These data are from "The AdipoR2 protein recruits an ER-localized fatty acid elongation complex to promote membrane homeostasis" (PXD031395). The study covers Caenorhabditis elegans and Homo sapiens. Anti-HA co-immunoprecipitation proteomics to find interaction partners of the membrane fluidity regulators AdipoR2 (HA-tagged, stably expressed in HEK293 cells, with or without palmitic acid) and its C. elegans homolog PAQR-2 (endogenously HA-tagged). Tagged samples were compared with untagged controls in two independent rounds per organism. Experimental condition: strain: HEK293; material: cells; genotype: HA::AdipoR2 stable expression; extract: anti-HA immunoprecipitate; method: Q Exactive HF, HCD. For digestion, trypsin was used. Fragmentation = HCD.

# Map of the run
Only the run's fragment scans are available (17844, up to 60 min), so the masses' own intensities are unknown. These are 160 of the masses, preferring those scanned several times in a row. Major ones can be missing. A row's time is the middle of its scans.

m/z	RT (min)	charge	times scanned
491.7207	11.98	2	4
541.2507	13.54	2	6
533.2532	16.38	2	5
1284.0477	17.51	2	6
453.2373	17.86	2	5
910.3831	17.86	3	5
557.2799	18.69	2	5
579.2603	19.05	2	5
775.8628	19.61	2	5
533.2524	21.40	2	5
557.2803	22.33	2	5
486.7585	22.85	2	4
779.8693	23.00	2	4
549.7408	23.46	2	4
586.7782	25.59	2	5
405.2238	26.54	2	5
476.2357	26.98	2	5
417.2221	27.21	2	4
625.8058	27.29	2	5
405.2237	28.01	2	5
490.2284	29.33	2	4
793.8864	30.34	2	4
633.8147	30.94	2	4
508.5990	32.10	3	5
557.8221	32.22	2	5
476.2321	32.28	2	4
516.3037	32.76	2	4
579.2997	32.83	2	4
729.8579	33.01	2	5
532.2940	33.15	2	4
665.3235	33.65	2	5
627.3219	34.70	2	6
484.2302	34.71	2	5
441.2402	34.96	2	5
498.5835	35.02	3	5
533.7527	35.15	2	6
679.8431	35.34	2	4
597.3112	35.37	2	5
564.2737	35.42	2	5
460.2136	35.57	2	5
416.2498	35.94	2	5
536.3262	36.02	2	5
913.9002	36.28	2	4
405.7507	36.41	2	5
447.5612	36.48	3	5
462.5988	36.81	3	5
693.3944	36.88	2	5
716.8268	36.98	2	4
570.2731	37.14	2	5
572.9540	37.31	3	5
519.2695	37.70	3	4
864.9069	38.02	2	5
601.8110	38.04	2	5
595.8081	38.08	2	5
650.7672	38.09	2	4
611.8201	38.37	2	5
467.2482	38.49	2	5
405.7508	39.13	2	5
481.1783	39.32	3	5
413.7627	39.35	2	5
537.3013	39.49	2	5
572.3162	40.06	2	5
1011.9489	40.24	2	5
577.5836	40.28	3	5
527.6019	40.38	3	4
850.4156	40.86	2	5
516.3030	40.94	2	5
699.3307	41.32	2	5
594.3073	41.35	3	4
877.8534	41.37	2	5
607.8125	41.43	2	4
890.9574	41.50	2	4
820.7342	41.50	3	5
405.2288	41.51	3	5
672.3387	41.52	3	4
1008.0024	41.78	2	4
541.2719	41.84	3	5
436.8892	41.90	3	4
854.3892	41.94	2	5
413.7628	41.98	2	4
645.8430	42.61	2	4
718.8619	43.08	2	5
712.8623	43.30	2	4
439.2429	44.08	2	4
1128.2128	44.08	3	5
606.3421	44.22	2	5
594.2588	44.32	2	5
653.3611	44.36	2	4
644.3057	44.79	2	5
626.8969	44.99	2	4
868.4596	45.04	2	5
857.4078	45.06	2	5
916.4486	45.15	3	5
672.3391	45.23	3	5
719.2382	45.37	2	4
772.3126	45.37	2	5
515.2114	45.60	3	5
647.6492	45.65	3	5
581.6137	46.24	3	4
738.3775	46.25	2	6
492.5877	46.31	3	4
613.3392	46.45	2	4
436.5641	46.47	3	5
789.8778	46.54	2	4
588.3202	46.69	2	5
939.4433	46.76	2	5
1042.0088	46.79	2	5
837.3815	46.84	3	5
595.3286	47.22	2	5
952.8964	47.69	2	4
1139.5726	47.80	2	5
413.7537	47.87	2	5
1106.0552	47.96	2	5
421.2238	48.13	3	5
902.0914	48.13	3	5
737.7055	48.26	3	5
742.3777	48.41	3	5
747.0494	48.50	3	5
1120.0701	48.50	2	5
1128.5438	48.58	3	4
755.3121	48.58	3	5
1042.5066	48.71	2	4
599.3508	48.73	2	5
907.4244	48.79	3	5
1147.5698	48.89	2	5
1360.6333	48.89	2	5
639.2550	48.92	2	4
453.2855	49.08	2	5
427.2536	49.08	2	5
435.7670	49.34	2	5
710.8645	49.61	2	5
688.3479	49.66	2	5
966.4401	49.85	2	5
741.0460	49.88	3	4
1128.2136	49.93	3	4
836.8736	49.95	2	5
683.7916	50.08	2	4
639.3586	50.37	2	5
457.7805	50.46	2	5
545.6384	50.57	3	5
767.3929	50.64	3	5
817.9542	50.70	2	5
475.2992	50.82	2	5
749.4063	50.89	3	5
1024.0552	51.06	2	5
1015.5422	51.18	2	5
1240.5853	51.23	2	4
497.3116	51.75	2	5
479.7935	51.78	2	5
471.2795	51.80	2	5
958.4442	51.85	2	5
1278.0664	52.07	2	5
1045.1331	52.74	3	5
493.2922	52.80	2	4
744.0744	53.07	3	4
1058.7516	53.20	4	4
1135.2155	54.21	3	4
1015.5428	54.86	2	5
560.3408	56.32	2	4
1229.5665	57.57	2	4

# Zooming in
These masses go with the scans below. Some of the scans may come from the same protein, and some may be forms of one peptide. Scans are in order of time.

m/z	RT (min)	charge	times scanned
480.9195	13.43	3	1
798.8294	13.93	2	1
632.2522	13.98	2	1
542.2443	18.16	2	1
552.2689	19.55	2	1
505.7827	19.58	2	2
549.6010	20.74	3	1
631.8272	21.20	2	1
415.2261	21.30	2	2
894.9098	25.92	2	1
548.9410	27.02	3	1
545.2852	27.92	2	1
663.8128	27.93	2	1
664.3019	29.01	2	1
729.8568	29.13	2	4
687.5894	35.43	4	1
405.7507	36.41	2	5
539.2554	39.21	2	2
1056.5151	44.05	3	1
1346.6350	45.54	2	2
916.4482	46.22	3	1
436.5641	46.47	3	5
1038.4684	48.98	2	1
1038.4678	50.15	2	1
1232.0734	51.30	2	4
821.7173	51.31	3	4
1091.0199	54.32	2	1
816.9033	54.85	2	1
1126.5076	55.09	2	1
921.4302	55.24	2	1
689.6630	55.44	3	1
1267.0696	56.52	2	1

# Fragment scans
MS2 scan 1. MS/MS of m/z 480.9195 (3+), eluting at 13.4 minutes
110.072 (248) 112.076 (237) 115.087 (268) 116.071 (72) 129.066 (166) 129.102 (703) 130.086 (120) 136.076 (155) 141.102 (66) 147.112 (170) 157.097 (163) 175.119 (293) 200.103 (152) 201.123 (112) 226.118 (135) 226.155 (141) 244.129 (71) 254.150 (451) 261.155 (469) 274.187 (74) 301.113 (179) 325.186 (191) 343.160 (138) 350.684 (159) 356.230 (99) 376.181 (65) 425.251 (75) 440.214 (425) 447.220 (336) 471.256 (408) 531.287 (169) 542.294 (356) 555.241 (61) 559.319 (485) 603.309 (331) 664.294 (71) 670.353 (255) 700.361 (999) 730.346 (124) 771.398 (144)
Interpreted peaks:
mz,ion
147.112,y1
261.155,y2
376.181,y3
447.220,y4
603.309,y5
700.361,y6
350.684,y6²⁺
771.398,y7
356.230,b3
471.256,b4
542.294,b5
670.353,b6
129.102,y1-H2O
130.086,y1-NH3
244.129,y2-NH3
200.103,internal-AQ
226.155,internal-PK[Formyl]-CO
254.150,internal-PK[Formyl]
301.113,internal-NDA
325.186,internal-APK[Formyl]
343.160,internal-LND
440.214,internal-PK[Formyl]AD
Interpretation: KLNDAQAPK[Formyl]ADNK
Assignment confidence: 90%
Source protein: Immunoglobulin G-binding protein A (spa, P38507, Staphylococcus aureus), a common contaminant

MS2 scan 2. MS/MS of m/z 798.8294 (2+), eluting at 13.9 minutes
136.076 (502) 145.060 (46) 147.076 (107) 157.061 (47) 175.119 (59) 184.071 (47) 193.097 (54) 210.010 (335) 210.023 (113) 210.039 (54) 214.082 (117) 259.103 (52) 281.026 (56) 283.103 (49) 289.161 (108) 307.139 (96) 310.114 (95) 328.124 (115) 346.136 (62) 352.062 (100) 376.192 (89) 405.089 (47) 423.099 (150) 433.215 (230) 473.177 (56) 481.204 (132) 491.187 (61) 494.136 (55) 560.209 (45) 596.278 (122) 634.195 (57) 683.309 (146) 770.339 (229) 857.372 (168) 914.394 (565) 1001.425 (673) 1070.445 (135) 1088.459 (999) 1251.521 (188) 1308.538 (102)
Interpreted peaks:
mz,ion
175.119,y1
289.161,y3
376.192,y4
433.215,y5
596.278,y6
683.309,y7
770.339,y8
857.372,y9
914.394,y10
1001.425,y11
1088.459,y12
1251.521,y13
1308.538,y14
346.136,b5
1070.445,y12-H2O
157.061,b2-H2O
214.082,b3-H2O
328.124,b5-H2O
491.187,b6-H2O
147.076,a2
145.060,internal-SG
259.103,internal-SGGG
136.076,imm. Y
Interpretation: SSGGGYSSGSSSYGSGGR
Assignment confidence: 99%
Source protein: Keratin, type II cytoskeletal 2 epidermal (KRT2, P35908) (or a close relative), a common contaminant

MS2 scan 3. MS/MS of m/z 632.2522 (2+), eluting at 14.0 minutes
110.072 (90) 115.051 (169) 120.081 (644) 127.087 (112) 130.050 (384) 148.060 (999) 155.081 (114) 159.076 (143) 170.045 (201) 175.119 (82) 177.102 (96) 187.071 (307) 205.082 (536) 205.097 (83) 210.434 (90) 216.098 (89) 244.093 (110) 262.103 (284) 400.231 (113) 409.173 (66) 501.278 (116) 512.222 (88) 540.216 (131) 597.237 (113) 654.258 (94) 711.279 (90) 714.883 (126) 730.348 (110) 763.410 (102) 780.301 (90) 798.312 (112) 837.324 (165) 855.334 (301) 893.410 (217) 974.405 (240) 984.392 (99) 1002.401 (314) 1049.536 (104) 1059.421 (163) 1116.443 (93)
Interpreted peaks:
mz,ion
148.060,y1
205.082,y2
262.103,y3
409.173,y4
115.051,b2
540.216,b7
597.237,b8
654.258,b9
711.279,b10
798.312,b11
855.334,b12
1002.401,b13
1059.421,b14
1116.443,b15
130.050,y1-H2O
187.071,y2-H2O
244.093,y3-H2O
780.301,b11-H2O
837.324,b12-H2O
984.392,b13-H2O
512.222,a7
974.405,a13
177.102,internal-GF-CO
205.097,internal-GF
110.072,imm. H
120.081,imm. F
Interpretation: GGSGGSHGGGSGFGGE
Assignment confidence: 99%
Source protein: Keratin, type I cytoskeletal 9 (KRT9, P35527) (or a close relative), a common contaminant

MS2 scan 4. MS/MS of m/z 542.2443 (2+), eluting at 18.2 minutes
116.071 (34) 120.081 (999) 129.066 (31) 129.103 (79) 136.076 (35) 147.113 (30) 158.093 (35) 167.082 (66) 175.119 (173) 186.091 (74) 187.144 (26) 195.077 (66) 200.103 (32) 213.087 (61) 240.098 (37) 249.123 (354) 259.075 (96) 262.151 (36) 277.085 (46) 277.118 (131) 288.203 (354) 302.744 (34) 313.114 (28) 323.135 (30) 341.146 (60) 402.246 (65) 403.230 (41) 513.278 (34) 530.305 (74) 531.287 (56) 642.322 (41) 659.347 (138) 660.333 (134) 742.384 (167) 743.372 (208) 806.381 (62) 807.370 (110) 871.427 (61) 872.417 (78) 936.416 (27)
Interpreted peaks:
mz,ion
175.119,y1
288.203,y2
403.230,y3
531.287,y4
660.333,y5
807.370,y6
936.416,y7
277.118,b2
158.093,y1-NH3
513.278,y4-H2O
642.322,y5-H2O
743.372,y6-CH4SO
249.123,a2
259.075,internal-EM[Oxidation]-H2O
277.085,internal-EM[Oxidation]
120.081,imm. F
Interpretation: FEM[Oxidation]EQN[Deamidated]LR
Assignment confidence: 95%
Source protein: Keratin, type I cytoskeletal 9 (KRT9, P35527) (or a close relative), a common contaminant

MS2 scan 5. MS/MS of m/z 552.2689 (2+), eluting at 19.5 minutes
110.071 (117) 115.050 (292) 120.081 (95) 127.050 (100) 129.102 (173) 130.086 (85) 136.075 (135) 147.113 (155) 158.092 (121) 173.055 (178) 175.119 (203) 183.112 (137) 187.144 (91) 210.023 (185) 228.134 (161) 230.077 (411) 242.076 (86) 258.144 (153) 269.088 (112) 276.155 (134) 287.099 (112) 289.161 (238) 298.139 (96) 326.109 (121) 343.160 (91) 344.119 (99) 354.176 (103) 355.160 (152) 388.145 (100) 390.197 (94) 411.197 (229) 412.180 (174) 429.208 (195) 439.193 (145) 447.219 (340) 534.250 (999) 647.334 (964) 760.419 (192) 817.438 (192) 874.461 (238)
Interpreted peaks:
mz,ion
147.113,y1
390.197,y3
647.334,y5
760.419,y6
874.461,y7
230.077,b2
344.119,b3
129.102,y1-H2O
130.086,y1-NH3
326.109,b3-H2O
439.193,b4-H2O
343.160,internal-DNL
Interpretation: NDNLEKENK
Assignment confidence: 98%
Source protein: Ankyrin repeat domain-containing protein 20B (ANKRD20A8P, Q5CZ79) (or a close relative)

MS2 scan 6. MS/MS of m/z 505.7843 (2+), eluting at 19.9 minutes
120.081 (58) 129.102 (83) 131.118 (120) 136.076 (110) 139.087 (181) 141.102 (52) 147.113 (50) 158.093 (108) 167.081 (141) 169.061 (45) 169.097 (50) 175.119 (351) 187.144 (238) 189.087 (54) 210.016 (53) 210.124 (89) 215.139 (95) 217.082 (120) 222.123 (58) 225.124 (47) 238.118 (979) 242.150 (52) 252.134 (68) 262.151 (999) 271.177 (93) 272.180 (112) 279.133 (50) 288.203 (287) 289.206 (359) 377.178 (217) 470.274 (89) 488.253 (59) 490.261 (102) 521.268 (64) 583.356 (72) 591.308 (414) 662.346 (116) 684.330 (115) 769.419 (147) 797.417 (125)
Interpreted peaks:
mz,ion
147.113,y1
470.274,y4
583.356,y5
769.419,y7
242.150,b2
129.102,y1-H2O
225.124,b2-NH3
271.177,a3
Interpretation: LQGEIAH[Oxidation]VK
Assignment confidence: 40%
Source protein: Keratin, type II cytoskeletal 2 epidermal (KRT2, P35908) (or a close relative), a common contaminant, if the peptide is right

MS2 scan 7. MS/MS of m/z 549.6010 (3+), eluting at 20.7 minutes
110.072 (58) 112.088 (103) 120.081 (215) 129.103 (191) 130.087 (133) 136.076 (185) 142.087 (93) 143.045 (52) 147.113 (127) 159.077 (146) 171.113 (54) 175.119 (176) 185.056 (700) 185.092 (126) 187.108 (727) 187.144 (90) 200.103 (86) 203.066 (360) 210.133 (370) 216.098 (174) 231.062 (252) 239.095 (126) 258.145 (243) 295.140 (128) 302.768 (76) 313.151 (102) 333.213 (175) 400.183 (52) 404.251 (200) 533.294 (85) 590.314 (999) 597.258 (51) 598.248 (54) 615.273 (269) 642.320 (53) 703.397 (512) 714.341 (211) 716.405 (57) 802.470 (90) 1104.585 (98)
Interpreted peaks:
mz,ion
147.113,y1
333.213,y2
404.251,y3
533.294,y4
590.314,y5
703.397,y6
802.470,y7
1104.585,y10
231.062,b2
129.103,y1-H2O
130.087,y1-NH3
258.145,y4-H2O²⁺
203.066,a2
171.113,internal-LG
185.092,internal-PS
216.098,internal-SQ
295.140,internal-PSQ-H2O
313.151,internal-PSQ
400.183,internal-PSQS
615.273,internal-PSQSTN
Interpretation: DDPSQSTNVLGEAK[Carboxymethyl]K
Assignment confidence: 75%
Source protein: Immunoglobulin G-binding protein A (spa, P38507, Staphylococcus aureus), a common contaminant, if the peptide is right

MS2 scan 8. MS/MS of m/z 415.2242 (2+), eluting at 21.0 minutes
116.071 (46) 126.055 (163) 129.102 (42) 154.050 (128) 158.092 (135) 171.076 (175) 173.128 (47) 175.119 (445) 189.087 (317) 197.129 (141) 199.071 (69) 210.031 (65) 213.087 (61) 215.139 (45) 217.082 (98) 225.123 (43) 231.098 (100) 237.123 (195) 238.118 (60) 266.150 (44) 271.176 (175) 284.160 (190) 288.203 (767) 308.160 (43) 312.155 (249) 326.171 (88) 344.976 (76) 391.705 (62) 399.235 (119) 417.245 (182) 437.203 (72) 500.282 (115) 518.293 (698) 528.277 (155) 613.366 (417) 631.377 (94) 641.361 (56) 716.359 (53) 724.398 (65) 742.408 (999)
Interpreted peaks:
mz,ion
175.119,y1
288.203,y2
417.245,y3
518.293,y4
631.377,y5
199.071,b2
312.155,b3
158.092,y1-NH3
271.176,y2-NH3
399.235,y3-H2O
500.282,y4-H2O
613.366,y5-H2O
171.076,a2
284.160,a3
197.129,internal-LT-H2O
213.087,internal-TE-H2O
215.139,internal-LT
231.098,internal-TE
Interpretation: [Gln->pyro-Glu]-QSLTELR
Assignment confidence: 99%
Source protein: Pelle-like serine/threonine-protein kinase pik-1 (pik-1, G5ECP4, Caenorhabditis elegans)

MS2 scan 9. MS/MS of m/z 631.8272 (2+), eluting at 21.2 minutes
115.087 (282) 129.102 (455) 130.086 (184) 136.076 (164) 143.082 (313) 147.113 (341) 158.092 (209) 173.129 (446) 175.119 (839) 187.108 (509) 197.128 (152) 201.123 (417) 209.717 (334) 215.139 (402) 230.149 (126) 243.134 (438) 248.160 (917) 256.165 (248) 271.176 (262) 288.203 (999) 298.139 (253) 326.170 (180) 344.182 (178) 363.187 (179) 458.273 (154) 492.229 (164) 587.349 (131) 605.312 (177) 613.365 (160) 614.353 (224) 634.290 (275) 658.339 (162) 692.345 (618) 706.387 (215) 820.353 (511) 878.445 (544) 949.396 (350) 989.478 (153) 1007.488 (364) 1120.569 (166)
Interpreted peaks:
mz,ion
147.113,y1
248.160,y2
363.187,y3
492.229,y4
605.312,y5
692.345,y6
878.445,y7
1007.488,y8
1120.569,y9
143.082,b2
256.165,b3
658.339,b6
129.102,y1-H2O
130.086,y1-NH3
230.149,y2-H2O
989.478,y8-H2O
115.087,a2
Interpretation: AALEK[Carboxymethyl]SLEDTK
Assignment confidence: 75%
Source protein: Keratin, type I cytoskeletal 9 (KRT9, P35527) (or a close relative), a common contaminant, if the peptide is right

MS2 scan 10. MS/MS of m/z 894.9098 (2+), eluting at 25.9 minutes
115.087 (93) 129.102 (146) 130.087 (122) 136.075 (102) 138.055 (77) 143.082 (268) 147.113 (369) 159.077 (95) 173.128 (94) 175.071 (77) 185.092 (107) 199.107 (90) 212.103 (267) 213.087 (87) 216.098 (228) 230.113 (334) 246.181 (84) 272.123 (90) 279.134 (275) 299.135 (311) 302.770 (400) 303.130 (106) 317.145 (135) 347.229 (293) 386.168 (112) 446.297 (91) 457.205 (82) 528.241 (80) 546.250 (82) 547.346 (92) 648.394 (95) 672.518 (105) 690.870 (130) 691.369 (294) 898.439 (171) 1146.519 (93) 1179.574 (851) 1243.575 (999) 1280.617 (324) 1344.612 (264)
Interpreted peaks:
mz,ion
147.113,y1
246.181,y2
347.229,y3
446.297,y4
547.346,y5
648.394,y6
898.439,y8
1146.519,y10
1243.575,y11
1344.612,y12
143.082,b2
230.113,b3
317.145,b4
546.250,b6
129.102,y1-H2O
130.087,y1-NH3
1179.574,y11-CH4SO
1280.617,y12-CH4SO
212.103,b3-H2O
299.135,b4-H2O
528.241,b6-H2O
115.087,a2
159.077,internal-AS
175.071,internal-SS
199.107,internal-TP
216.098,internal-SQ
303.130,internal-SSQ
Interpretation: AASSQTPTM[Oxidation]C[Methylthio]TTTVTVK
Assignment confidence: 99%
Source protein: Desmocollin-1 (DSC1, Q08554), a common contaminant

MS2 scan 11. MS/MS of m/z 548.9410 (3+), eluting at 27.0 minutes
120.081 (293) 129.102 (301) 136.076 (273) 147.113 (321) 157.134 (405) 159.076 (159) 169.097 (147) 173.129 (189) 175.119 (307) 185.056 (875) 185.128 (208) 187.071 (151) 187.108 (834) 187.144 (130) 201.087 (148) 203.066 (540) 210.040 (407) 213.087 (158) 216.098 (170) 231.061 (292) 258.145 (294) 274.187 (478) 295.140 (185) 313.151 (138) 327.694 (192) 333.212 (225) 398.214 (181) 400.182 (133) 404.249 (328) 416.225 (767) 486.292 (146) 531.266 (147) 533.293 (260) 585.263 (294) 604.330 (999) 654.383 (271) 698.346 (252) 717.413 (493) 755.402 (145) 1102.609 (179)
Interpreted peaks:
mz,ion
147.113,y1
333.212,y2
404.249,y3
533.293,y4
604.330,y5
717.413,y6
1102.609,y10
231.061,b2
129.102,y1-H2O
258.145,y4-H2O²⁺
203.066,a2
295.140,internal-PSQ-H2O
313.151,internal-PSQ
400.182,internal-PSQS
585.263,internal-PSQSAN
Interpretation: DDPSQSANLLAEAK[Carboxymethyl]K
Assignment confidence: 75%
Source protein: Immunoglobulin G-binding protein A (spa, P38507, Staphylococcus aureus), a common contaminant, if the peptide is right

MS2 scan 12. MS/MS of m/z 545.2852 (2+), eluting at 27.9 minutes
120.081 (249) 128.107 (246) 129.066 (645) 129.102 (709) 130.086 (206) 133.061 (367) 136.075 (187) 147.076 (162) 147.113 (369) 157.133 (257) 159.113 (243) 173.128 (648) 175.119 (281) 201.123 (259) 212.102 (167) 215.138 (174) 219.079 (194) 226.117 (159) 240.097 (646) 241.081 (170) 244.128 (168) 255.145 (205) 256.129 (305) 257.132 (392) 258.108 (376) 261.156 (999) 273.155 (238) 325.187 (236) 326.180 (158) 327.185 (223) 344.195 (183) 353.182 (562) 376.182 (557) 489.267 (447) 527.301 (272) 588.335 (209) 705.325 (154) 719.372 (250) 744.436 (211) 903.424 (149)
Interpreted peaks:
mz,ion
147.113,y1
261.156,y2
376.182,y3
489.267,y4
588.335,y5
719.372,y6
258.108,b2
129.102,y1-H2O
130.086,y1-NH3
244.128,y2-NH3
240.097,b2-H2O
241.081,b2-NH3
353.182,b3-H2O
Interpretation: EQIMVLN[Deamidated]NK
Assignment confidence: 95%
Source protein: Keratin, type II cytoskeletal 1b (KRT77, Q7Z794) (or a close relative), a common contaminant

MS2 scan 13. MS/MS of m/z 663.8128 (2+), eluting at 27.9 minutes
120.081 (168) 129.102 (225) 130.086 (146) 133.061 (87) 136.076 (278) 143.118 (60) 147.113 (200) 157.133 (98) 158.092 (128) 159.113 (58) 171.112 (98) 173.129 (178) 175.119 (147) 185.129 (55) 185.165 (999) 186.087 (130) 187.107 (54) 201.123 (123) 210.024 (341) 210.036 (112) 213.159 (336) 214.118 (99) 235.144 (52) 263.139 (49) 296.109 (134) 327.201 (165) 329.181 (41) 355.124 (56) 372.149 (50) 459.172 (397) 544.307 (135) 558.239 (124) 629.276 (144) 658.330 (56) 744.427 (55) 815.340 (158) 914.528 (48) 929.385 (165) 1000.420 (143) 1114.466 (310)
Interpreted peaks:
mz,ion
147.113,y1
296.109,y2
459.172,y3
558.239,y4
629.276,y5
815.340,y7
929.385,y8
1000.420,y9
1114.466,y10
213.159,b2
327.201,b3
129.102,y1-H2O
130.086,y1-NH3
185.165,a2
143.118,internal-AV-CO
158.092,internal-NA-CO
171.112,internal-AV
186.087,internal-NA
214.118,internal-VN
235.144,internal-VY-CO
263.139,internal-VY
372.149,internal-ANGE
136.076,imm. Y
Interpretation: LVNANGEAVYC[Methylthio]K
Assignment confidence: 99%
Source protein: Catalase (CAT, P04040)

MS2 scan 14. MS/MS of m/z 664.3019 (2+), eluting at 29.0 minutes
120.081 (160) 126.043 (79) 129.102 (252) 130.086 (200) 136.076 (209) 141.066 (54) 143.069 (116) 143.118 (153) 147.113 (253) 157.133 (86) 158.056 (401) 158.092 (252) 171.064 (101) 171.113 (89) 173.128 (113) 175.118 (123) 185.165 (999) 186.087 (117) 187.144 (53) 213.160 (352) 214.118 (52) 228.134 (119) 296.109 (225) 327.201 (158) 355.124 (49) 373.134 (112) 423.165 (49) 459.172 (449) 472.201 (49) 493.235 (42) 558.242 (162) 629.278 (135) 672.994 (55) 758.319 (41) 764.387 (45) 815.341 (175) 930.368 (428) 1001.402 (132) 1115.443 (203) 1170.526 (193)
Against scan 13, this peptide measures about 0.98 Da heavier. Shared peaks include that scan's b2, b3, y1, y2, y3, y4, y5 and y7. Shifted by that mass: scan 13's y8 to 930.368, y9 to 1001.402, y10 to 1115.443.
Interpreted peaks:
mz,ion
147.113,y1
296.109,y2
459.172,y3
558.242,y4
629.278,y5
758.319,y6
815.341,y7
930.368,y8
1001.402,y9
1115.443,y10
213.160,b2
327.201,b3
129.102,y1-H2O
130.086,y1-NH3
185.165,a2
143.118,internal-AV-CO
158.092,internal-NA-CO
171.113,internal-AV
186.087,internal-NA
214.118,internal-VN
373.134,internal-AN[Deamidated]GE
136.076,imm. Y
Interpretation: LVNAN[Deamidated]GEAVYC[Methylthio]K
Assignment confidence: 99%
Source protein: Catalase (CAT, P04040)

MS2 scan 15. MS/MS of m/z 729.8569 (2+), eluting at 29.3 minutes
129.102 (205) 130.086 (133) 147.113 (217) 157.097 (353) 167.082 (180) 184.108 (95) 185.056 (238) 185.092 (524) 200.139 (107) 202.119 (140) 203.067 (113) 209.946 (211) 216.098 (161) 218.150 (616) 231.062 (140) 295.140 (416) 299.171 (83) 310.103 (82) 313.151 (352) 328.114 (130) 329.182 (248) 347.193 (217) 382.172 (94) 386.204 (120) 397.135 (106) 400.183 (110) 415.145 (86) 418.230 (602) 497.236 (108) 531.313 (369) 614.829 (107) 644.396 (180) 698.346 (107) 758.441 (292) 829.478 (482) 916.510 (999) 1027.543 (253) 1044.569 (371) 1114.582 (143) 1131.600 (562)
Interpreted peaks:
mz,ion
147.113,y1
218.150,y2
347.193,y3
418.230,y4
531.313,y5
644.396,y6
758.441,y7
829.478,y8
916.510,y9
1044.569,y10
1131.600,y11
614.829,y12²⁺
231.062,b2
328.114,b3
415.145,b4
129.102,y1-H2O
130.086,y1-NH3
200.139,y2-H2O
329.182,y3-H2O
1027.543,y10-NH3
1114.582,y11-NH3
310.103,b3-H2O
397.135,b4-H2O
203.067,a2
157.097,internal-PS-CO
167.082,internal-PS-H2O
185.092,internal-PS
216.098,internal-SQ
295.140,internal-PSQ-H2O
299.171,internal-ANL
313.151,internal-PSQ
386.204,internal-SANL
400.183,internal-PSQS
Interpretation: DDPSQSANLLAEAK
Assignment confidence: 99%
Source protein: Immunoglobulin G-binding protein A (spa, P38507, Staphylococcus aureus), a common contaminant

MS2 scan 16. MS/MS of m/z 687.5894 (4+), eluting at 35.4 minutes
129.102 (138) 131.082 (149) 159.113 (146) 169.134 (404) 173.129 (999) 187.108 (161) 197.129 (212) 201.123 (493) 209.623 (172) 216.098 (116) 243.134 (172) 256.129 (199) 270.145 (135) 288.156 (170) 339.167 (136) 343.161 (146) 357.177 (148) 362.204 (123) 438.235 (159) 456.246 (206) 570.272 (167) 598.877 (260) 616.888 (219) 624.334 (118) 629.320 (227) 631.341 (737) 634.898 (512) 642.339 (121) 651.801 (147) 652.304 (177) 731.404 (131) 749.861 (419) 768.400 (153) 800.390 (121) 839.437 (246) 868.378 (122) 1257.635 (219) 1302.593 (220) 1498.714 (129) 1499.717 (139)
Interpreted peaks:
mz,ion
362.204,y3
631.341,y6
768.400,y7
839.437,y8
1302.593,y12
651.801,y12²⁺
1498.714,y14
749.861,y14²⁺
201.123,b2
288.156,b3
129.102,y1-H2O
270.145,b3-H2O
357.177,b4-H2O
456.246,b5-H2O
642.339,b7-H2O
173.129,a2
159.113,internal-SV-CO
169.134,internal-PV-CO
187.108,internal-SV
197.129,internal-PV
216.098,internal-SQ
652.304,y12²⁺ M+1
1499.717,y14 M+1
Interpretation: SLSSVVSVTSSSQPVTC[Methylthio]NVAHPATNTK
Assignment confidence: 90%

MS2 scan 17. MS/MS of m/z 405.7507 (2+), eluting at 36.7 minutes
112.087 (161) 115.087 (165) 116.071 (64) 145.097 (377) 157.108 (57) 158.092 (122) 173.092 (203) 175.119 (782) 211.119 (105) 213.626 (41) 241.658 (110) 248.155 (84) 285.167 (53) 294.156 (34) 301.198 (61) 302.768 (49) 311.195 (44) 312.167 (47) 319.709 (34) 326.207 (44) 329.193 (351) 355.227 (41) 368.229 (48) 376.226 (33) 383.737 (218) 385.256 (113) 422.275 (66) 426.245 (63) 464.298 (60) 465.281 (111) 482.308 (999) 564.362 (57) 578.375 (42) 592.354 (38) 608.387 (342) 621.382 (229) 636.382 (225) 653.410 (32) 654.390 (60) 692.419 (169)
Interpreted peaks:
mz,ion
175.119,y1
385.256,y3
482.308,y4
241.658,y4²⁺
319.709,y5²⁺
355.227,y6²⁺
173.092,b2
329.193,b3
426.245,b4
213.626,b4²⁺
636.382,b6
157.108,y1-H2O
158.092,y1-NH3
368.229,y3-NH3
464.298,y4-H2O
465.281,y4-NH3
621.382,y5-NH3
311.195,y5-NH3²⁺
692.419,y6-NH3
312.167,b3-NH3
145.097,a2
301.198,a3
608.387,a6
112.087,imm. R-NH3
Interpretation: TARPPLR
Assignment confidence: 98%

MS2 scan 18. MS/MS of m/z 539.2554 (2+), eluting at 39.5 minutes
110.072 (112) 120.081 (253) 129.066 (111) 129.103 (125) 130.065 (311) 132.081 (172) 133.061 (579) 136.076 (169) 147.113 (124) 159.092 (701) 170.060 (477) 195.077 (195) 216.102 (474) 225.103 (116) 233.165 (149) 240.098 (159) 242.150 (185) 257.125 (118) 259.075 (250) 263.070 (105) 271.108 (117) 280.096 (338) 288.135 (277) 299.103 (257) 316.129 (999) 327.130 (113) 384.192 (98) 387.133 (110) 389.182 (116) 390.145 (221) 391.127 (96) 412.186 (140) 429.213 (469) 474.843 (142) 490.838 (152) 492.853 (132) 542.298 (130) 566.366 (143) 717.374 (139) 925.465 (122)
Interpreted peaks:
mz,ion
133.061,y1
280.096,y2
316.129,b2
429.213,b3
542.298,b4
263.070,y2-NH3
390.145,y3-H2O
391.127,y3-NH3
288.135,a2
242.150,internal-LQ
257.125,internal-QQ
159.092,imm. W
Interpretation: WELLQQM[Oxidation]N
Assignment confidence: 99%
Source protein: Keratin, type II cytoskeletal 2 epidermal (KRT2, P35908) (or a close relative), a common contaminant

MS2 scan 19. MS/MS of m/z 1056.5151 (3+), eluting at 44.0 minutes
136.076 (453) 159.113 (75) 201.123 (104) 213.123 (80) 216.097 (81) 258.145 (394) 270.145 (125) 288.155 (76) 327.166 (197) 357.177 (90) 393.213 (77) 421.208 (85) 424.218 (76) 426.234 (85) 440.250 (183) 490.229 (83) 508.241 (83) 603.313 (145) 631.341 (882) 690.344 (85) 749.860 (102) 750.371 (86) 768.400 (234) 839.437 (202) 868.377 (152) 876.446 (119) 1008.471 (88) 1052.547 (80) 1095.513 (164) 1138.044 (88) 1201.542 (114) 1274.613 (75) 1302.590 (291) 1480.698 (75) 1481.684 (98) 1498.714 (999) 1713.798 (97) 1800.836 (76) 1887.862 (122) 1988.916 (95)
Against scan 16, this peptide measures about 420.19 Da heavier. Recurring here: scan 16's y6, y7, y8, y12, y14 and y14²⁺.
Interpreted peaks:
mz,ion
631.341,y6
768.400,y7
839.437,y8
1052.547,y10
1201.542,y11
1302.590,y12
1498.714,y14
749.860,y14²⁺
1713.798,y16
1800.836,y17
1887.862,y18
1988.916,y19
258.145,b3
421.208,b4
508.241,b5
1480.698,y14-H2O
1481.684,y14-NH3
490.229,b5-H2O
603.313,b6-H2O
690.344,b7-H2O
876.446,b9-H2O
393.213,a4
201.123,internal-SL
216.097,internal-SQ
270.145,internal-PAT
288.155,internal-SLS
426.234,internal-QPVT
136.076,imm. Y
Interpretation: SGLYSLSSVVSVTSSSQPVTC[Methylthio]NVAHPATNTK
Assignment confidence: 90%

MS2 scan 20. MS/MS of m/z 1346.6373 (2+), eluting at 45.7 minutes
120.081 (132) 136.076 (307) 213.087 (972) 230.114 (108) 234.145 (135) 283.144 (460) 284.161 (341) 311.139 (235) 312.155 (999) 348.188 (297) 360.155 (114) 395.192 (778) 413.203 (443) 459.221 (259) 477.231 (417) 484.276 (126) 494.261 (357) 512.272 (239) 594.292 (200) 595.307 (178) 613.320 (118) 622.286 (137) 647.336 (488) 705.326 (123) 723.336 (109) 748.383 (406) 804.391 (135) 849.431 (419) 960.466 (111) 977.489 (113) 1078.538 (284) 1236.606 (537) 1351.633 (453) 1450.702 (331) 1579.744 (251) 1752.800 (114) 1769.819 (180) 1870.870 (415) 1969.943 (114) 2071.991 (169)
Interpreted peaks:
mz,ion
234.145,y2
348.188,y3
477.231,y4
647.336,y6
748.383,y7
849.431,y8
977.489,y9
1078.538,y10
1236.606,y12
1351.633,y13
1450.702,y14
1579.744,y15
1769.819,y16
1870.870,y17
1969.943,y18
311.139,b2
622.286,b5
723.336,b6
459.221,y4-H2O
960.466,y9-NH3
1752.800,y16-NH3
705.326,b6-H2O
804.391,b7-H2O
283.144,a2
594.292,a5
213.087,internal-PD
230.114,internal-TQ
312.155,internal-PDV
360.155,internal-FPD
413.203,internal-PDVT
512.272,internal-PDVTV
613.320,internal-PDVTVT
120.081,imm. F
136.076,imm. Y
Interpretation: YFPDVTVTW[Trp->Kynurenin]EVDGTTQTTGIENSK
Assignment confidence: 90%

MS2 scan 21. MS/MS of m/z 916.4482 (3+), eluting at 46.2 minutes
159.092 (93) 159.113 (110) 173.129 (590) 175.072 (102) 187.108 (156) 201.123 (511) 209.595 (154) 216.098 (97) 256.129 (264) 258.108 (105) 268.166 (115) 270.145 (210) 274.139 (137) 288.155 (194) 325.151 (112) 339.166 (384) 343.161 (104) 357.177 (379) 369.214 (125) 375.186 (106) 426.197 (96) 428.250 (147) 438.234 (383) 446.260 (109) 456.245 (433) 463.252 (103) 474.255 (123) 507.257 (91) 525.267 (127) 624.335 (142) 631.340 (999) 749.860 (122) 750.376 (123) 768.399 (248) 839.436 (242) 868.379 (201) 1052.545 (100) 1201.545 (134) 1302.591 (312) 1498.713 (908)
Same neutral mass as scan 16, at another charge, but 11 min later. Shared peaks include that scan's b2, b3, y6, y7, y8, y12, y14 and y14²⁺.
Interpreted peaks:
mz,ion
463.252,y4
631.340,y6
768.399,y7
839.436,y8
1052.545,y10
1201.545,y11
1302.591,y12
1498.713,y14
749.860,y14²⁺
201.123,b2
288.155,b3
375.186,b4
474.255,b5
270.145,b3-H2O
357.177,b4-H2O
456.245,b5-H2O
173.129,a2
446.260,a5
159.113,internal-SV-CO
175.072,internal-SS
187.108,internal-SV
216.098,internal-SQ
256.129,internal-SSV-H2O
274.139,internal-SSV
Interpretation: SLSSVVSVTSSSQPVTC[Methylthio]NVAHPATNTK
Assignment confidence: 90%

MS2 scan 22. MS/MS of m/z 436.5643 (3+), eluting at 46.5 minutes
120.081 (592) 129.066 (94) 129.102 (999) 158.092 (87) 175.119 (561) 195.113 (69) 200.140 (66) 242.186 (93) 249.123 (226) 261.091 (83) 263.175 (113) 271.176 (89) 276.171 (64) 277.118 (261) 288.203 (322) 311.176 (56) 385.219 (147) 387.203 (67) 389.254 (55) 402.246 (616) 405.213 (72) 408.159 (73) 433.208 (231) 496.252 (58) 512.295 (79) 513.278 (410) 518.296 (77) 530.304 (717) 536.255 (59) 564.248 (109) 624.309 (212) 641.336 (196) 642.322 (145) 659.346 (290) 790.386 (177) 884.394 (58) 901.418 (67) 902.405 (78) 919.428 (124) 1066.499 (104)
Interpreted peaks:
mz,ion
175.119,y1
288.203,y2
402.246,y3
530.304,y4
659.346,y5
790.386,y6
919.428,y7
1066.499,y8
242.186,b2
389.254,b3
518.296,b4
158.092,y1-NH3
271.176,y2-NH3
385.219,y3-NH3
512.295,y4-H2O
513.278,y4-NH3
641.336,y5-H2O
642.322,y5-NH3
901.418,y7-H2O
902.405,y7-NH3
249.123,internal-FE-CO
261.091,internal-EM
276.171,internal-KF
277.118,internal-FE
387.203,internal-KFE-H2O
405.213,internal-KFE
408.159,internal-FEM
536.255,internal-KFEM
120.081,imm. F
Interpretation: IKFEMEQNLR
Assignment confidence: 99%
Source protein: Keratin, type I cytoskeletal 9 (KRT9, P35527) (or a close relative), a common contaminant

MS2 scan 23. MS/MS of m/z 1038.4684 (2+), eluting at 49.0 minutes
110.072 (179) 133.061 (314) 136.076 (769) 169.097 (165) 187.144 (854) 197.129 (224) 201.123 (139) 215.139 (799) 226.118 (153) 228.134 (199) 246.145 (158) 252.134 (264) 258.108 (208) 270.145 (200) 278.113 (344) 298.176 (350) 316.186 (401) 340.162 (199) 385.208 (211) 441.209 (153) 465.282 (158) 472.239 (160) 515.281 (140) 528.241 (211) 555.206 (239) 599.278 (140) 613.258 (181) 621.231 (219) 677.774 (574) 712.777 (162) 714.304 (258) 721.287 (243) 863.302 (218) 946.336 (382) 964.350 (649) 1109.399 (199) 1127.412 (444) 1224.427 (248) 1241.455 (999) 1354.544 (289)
Interpreted peaks:
mz,ion
441.209,b4
528.241,b5
599.278,b6
714.304,b7
863.302,b8
964.350,b9
1127.412,b10
1241.455,b11
1354.544,b12
215.139,y2-H2O
316.186,y3-H2O
946.336,b9-H2O
1109.399,b10-H2O
1224.427,b11-NH3
201.123,internal-LS
226.118,internal-PQ
228.134,internal-NL
278.113,internal-YN
340.162,internal-PQN
613.258,internal-PQNSAD
136.076,imm. Y
Interpretation: TPQNSADC[Methylthio]TYNLSSTLTLT
Assignment confidence: 95%

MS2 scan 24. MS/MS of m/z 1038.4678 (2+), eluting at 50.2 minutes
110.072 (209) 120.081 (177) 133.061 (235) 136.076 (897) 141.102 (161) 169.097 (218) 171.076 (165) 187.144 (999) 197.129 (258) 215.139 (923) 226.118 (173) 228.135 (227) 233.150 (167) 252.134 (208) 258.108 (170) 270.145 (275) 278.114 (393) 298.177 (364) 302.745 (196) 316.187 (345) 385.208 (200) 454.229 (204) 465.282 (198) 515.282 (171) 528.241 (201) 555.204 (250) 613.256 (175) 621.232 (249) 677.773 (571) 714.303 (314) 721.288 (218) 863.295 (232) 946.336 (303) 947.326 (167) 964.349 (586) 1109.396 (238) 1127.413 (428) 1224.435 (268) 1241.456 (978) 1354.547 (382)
Same precursor as scan 23. Recurring here: that scan's b5, b7, b8, b9, b10, b11 and b12.
Interpreted peaks:
mz,ion
233.150,y2
528.241,b5
714.303,b7
863.295,b8
964.349,b9
1127.413,b10
1241.456,b11
1354.547,b12
215.139,y2-H2O
316.187,y3-H2O
946.336,b9-H2O
947.326,b9-NH3
1109.396,b10-H2O
1224.435,b11-NH3
226.118,internal-PQ
228.135,internal-NL
278.114,internal-YN
613.256,internal-PQNSAD
136.076,imm. Y
Interpretation: TPQNSADC[Methylthio]TYNLSSTLTLT
Assignment confidence: 85%

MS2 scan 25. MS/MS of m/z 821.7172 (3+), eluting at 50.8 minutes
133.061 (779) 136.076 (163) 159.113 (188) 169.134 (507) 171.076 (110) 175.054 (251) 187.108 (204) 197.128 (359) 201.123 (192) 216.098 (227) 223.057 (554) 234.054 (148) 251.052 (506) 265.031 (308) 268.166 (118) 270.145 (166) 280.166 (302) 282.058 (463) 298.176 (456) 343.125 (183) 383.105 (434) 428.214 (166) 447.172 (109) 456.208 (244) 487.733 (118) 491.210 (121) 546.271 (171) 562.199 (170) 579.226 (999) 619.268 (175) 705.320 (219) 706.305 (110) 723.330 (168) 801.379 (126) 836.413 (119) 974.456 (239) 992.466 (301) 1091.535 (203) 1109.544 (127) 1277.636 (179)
Interpreted peaks:
mz,ion
133.061,y1
282.058,y2
383.105,y3
579.226,y5
216.098,b2
723.330,b7
836.413,b8
1109.544,b11
265.031,y2-NH3
562.199,y5-NH3
343.125,b4-NH3
456.208,b5-NH3
619.268,b6-NH3
705.320,b7-H2O
706.305,b7-NH3
992.466,b10-H2O
1091.535,b11-H2O
1277.636,b13-H2O
159.113,internal-SV-CO
169.134,internal-PV-CO
187.108,internal-SV
197.128,internal-PV
201.123,internal-SL
223.057,internal-TC[Methylthio]-CO
251.052,internal-TC[Methylthio]
280.166,internal-PVT-H2O
298.176,internal-PVT
447.172,internal-PVTC[Methylthio]
136.076,imm. Y
Interpretation: QSSGLYSLSSVVSVTSSSQPVTC[Methylthio]N
Assignment confidence: 90%

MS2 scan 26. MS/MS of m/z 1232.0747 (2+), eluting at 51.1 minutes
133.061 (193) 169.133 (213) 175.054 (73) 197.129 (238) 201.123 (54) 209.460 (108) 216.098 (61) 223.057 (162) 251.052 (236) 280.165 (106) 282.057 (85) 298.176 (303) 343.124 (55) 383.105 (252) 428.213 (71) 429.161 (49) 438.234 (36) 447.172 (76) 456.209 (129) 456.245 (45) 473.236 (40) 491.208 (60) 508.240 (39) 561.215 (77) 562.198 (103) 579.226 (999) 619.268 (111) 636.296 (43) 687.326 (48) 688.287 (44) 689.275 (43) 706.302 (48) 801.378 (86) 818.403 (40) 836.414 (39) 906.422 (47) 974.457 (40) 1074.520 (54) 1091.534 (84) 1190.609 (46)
The same neutral mass as scan 25, at another charge and at about the same time. The peaks in common include that scan's b2, b8, y1, y2, y3 and y5.
Interpreted peaks:
mz,ion
133.061,y1
282.057,y2
383.105,y3
579.226,y5
216.098,b2
473.236,b5
636.296,b6
836.414,b8
561.215,y5-H2O
562.198,y5-NH3
689.275,y6-H2O
343.124,b4-NH3
456.209,b5-NH3
619.268,b6-NH3
706.302,b7-NH3
818.403,b8-H2O
906.422,b9-NH3
1091.534,b11-H2O
1190.609,b12-H2O
169.133,internal-PV-CO
197.129,internal-PV
201.123,internal-SL
223.057,internal-TC[Methylthio]-CO
251.052,internal-TC[Methylthio]
280.165,internal-PVT-H2O
298.176,internal-PVT
447.172,internal-PVTC[Methylthio]
Interpretation: QSSGLYSLSSVVSVTSSSQPVTC[Methylthio]N
Assignment confidence: 90%

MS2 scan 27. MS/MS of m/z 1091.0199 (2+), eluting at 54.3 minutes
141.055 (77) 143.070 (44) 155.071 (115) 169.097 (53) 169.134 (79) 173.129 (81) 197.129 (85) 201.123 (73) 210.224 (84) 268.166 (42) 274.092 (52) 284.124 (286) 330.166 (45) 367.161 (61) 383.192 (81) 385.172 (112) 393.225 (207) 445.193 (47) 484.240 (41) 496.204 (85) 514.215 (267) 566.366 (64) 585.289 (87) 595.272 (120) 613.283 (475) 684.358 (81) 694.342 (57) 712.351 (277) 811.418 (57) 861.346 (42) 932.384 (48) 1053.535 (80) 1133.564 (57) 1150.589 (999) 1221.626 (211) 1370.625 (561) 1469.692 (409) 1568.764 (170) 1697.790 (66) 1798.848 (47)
Interpreted peaks:
mz,ion
393.225,y3
1053.535,y9
1150.589,y10
1221.626,y11
1370.625,y12
1469.692,y13
1568.764,y14
1697.790,y15
1798.848,y16
197.129,b2
268.166,b3
383.192,b4
484.240,b5
613.283,b6
712.351,b7
811.418,b8
1133.564,y10-NH3
595.272,b6-H2O
694.342,b7-H2O
169.134,a2
585.289,a6
684.358,a7
169.097,internal-PA
284.124,internal-PAD
330.166,internal-TEV
385.172,internal-PADT
445.193,internal-DTEV
514.215,internal-PADTE
Interpretation: VPADTEVVC[Methylthio]APPTAYIDFAR
Assignment confidence: 99%
Source protein: Triosephosphate isomerase (TPI1, P60174)

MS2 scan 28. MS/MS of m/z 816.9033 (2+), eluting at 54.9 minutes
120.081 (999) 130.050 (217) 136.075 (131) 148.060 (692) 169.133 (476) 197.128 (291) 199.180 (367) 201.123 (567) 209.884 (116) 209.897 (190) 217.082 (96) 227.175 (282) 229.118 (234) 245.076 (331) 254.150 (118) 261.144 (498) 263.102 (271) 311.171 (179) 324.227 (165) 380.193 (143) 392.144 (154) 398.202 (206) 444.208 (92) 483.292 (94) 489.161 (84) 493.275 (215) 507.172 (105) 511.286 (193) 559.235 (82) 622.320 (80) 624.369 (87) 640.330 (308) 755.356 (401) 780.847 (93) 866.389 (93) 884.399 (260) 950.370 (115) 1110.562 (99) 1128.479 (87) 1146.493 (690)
Interpreted peaks:
mz,ion
148.060,y1
261.144,y2
227.175,b2
324.227,b3
624.369,b7
1110.562,b11
130.050,y1-H2O
199.180,a2
254.150,internal-PVG
311.171,internal-PVGG
392.144,internal-DEF
398.202,internal-PVGGS
507.172,internal-DEFD
511.286,internal-PVGGSL
120.081,imm. F
Interpretation: LLPVGGSLEDEFDLE
Assignment confidence: 90%
Source protein: Retroviral-like aspartic protease 1 (ASPRV1, Q53RT3)

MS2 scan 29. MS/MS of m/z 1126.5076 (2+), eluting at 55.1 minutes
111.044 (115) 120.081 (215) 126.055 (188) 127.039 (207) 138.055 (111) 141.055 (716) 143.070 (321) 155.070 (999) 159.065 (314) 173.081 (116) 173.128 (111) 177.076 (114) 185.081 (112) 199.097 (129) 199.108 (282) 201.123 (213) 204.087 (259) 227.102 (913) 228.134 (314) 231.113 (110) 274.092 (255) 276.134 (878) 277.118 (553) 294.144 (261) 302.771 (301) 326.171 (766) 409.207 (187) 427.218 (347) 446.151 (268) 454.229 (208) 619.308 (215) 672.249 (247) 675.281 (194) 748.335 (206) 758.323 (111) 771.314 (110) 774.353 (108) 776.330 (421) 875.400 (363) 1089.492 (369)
Interpreted peaks:
mz,ion
294.144,y2
619.308,y5
199.108,b2
427.218,b4
776.330,b7
875.400,b8
1089.492,b10
276.134,y2-H2O
277.118,y2-NH3
409.207,b4-H2O
758.323,b7-H2O
748.335,a7
326.171,internal-PEV
446.151,internal-SQDD
454.229,internal-PEVQ
675.281,internal-PEVTC[Methylthio]V
120.081,imm. F
Interpretation: TPEVTC[Methylthio]VVVDVSQDDPEVQF
Assignment confidence: 90%

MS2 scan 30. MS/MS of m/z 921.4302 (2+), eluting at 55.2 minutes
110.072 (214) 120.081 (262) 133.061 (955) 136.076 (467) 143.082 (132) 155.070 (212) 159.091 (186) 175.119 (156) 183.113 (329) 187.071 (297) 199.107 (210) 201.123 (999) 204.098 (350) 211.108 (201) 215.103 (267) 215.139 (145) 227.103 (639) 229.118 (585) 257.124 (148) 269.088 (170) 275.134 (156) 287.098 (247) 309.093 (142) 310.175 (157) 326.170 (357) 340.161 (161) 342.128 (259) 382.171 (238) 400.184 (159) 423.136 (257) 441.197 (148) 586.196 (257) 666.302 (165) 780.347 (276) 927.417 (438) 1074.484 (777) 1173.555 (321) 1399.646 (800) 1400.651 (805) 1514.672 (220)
Interpreted peaks:
mz,ion
175.119,y1
666.302,y6
780.347,y7
927.417,y8
1074.484,y9
1173.555,y10
1399.646,y12
1514.672,y13
229.118,b2
211.108,b2-H2O
310.175,b3-H2O
201.123,a2
199.107,internal-PE-CO
215.103,internal-VD
227.103,internal-PE
326.170,internal-PEV
342.128,internal-DPE
441.197,internal-VDPE
120.081,imm. F
1400.651,y12 M+1
Interpretation: EVVDPEVFFNATGC[Methylthio]LR
Assignment confidence: 99%
Source protein: Plakophilin-1 (PKP1, Q13835)

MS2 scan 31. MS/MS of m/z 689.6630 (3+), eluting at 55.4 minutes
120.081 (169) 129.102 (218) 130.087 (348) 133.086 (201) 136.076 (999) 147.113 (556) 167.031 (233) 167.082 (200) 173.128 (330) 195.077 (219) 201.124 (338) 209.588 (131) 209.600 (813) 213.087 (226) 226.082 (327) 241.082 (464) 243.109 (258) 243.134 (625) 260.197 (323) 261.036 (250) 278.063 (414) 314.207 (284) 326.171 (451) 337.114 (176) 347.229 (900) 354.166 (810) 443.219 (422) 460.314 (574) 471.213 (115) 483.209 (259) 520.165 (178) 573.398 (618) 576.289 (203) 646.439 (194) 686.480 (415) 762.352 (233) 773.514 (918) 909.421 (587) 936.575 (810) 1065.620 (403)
Interpreted peaks:
mz,ion
147.113,y1
260.197,y2
347.229,y3
460.314,y4
573.398,y5
686.480,y6
773.514,y7
936.575,y8
1065.620,y9
241.082,b2
354.166,b3
483.209,b4
129.102,y1-H2O
130.087,y1-NH3
213.087,a2
326.171,a3
173.128,internal-SL-CO
201.124,internal-SL
243.109,internal-QN
243.134,internal-EI
278.063,internal-C[Methylthio]Q
314.207,internal-SLL
520.165,internal-C[Methylthio]QNQ
136.076,imm. Y
Interpretation: [Gln->pyro-Glu]-QEIEC[Methylthio]QNQEYSLLLSIK
Assignment confidence: 99%
Source protein: Keratin, type I cytoskeletal 9 (KRT9, P35527) (or a close relative), a common contaminant

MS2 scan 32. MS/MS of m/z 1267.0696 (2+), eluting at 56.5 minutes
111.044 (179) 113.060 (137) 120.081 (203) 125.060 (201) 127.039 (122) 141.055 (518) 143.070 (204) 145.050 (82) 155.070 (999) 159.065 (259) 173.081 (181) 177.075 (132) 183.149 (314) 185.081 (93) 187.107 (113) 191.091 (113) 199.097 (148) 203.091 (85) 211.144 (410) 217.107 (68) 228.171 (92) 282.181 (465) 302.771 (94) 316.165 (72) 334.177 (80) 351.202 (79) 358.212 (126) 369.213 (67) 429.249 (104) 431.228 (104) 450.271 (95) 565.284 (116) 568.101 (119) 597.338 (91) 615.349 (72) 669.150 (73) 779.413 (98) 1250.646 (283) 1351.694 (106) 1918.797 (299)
Interpreted peaks:
mz,ion
565.284,y5
779.413,y7
1250.646,y12
1351.694,y13
1918.797,y18
187.107,b2
334.177,b3
431.228,b4
615.349,b6
228.171,y2-H2O
316.165,b3-H2O
597.338,b6-H2O
282.181,internal-PLA
358.212,internal-FPL
429.249,internal-FPLA
568.101,internal-PC[Methylthio]C[Methylthio]GD
669.150,internal-PC[Methylthio]C[Methylthio]GDT
120.081,imm. F
Interpretation: SVFPLAPC[Methylthio]C[Methylthio]GDTPSSTVTLGC[Methylthio]LVK
Assignment confidence: 90%

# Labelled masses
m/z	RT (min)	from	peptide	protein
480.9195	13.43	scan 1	KLNDAQAPK[Formyl]ADNK	spa of Staphylococcus aureus, a contaminant
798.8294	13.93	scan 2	SSGGGYSSGSSSYGSGGR	KRT2 (or a close relative), a contaminant
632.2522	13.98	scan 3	GGSGGSHGGGSGFGGE	KRT9 (or a close relative), a contaminant
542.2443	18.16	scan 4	FEM[Oxidation]EQN[Deamidated]LR	KRT9 (or a close relative), a contaminant
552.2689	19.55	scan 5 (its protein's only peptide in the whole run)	NDNLEKENK	ANKRD20A8P (or a close relative) (rests on one peptide)
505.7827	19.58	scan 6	LQGEIAH[Oxidation]VK (only a guess)	KRT2 (or a close relative), a contaminant, if the peptide is right
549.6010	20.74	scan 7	DDPSQSTNVLGEAK[Carboxymethyl]K (uncertain)	spa of Staphylococcus aureus, a contaminant, if the peptide is right
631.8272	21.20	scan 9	AALEK[Carboxymethyl]SLEDTK (uncertain)	KRT9 (or a close relative), a contaminant, if the peptide is right
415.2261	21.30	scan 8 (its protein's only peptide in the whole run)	[Gln->pyro-Glu]-QSLTELR	pik-1 (rests on one peptide)
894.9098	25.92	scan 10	AASSQTPTM[Oxidation]C[Methylthio]TTTVTVK	DSC1, a contaminant
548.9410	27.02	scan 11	DDPSQSANLLAEAK[Carboxymethyl]K (uncertain)	spa of Staphylococcus aureus, a contaminant, if the peptide is right
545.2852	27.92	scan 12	EQIMVLN[Deamidated]NK	KRT77 (or a close relative), a contaminant
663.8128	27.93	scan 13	LVNANGEAVYC[Methylthio]K	CAT
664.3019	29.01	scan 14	LVNAN[Deamidated]GEAVYC[Methylthio]K	CAT
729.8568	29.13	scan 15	DDPSQSANLLAEAK	spa of Staphylococcus aureus, a contaminant
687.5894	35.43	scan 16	SLSSVVSVTSSSQPVTC[Methylthio]NVAHPATNTK	-
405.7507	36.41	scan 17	TARPPLR	-
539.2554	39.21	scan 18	WELLQQM[Oxidation]N	KRT2 (or a close relative), a contaminant
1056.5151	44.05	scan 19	SGLYSLSSVVSVTSSSQPVTC[Methylthio]NVAHPATNTK	-
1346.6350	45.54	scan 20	YFPDVTVTW[Trp->Kynurenin]EVDGTTQTTGIENSK	-
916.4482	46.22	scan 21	SLSSVVSVTSSSQPVTC[Methylthio]NVAHPATNTK	-
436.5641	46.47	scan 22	IKFEMEQNLR	KRT9 (or a close relative), a contaminant
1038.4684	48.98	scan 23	TPQNSADC[Methylthio]TYNLSSTLTLT	-
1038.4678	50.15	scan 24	TPQNSADC[Methylthio]TYNLSSTLTLT	-
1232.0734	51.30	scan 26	QSSGLYSLSSVVSVTSSSQPVTC[Methylthio]N	-
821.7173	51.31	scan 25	QSSGLYSLSSVVSVTSSSQPVTC[Methylthio]N	-
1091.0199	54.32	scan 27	VPADTEVVC[Methylthio]APPTAYIDFAR	TPI1
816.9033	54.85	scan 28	LLPVGGSLEDEFDLE	ASPRV1
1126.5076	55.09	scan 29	TPEVTC[Methylthio]VVVDVSQDDPEVQF	-
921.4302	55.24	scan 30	EVVDPEVFFNATGC[Methylthio]LR	PKP1
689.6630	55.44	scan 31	[Gln->pyro-Glu]-QEIEC[Methylthio]QNQEYSLLLSIK	KRT9 (or a close relative), a contaminant
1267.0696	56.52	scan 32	SVFPLAPC[Methylthio]C[Methylthio]GDTPSSTVTLGC[Methylthio]LVK	-

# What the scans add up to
- Scans 1 and 15: 2 peptides of Immunoglobulin G-binding protein A (spa, P38507, Staphylococcus aureus), a common contaminant. These scans cover residues 189-202 and 261-273 of its 508 residues. Scans 7 and 11 may belong here too.
- Scans 2 and 18: 2 peptides of Keratin, type II cytoskeletal 2 epidermal (KRT2, P35908), a common contaminant. These scans cover residues 210-217 and 527-544 of its 639 residues. Scan 6 may belong here too.
- Scans 3, 4, 22 and 31: 4 peptides of Keratin, type I cytoskeletal 9 (KRT9, P35527), a common contaminant. These scans cover residues 241-250, 428-444 and 580-595 of its 623 residues. Scan 9 may belong here too.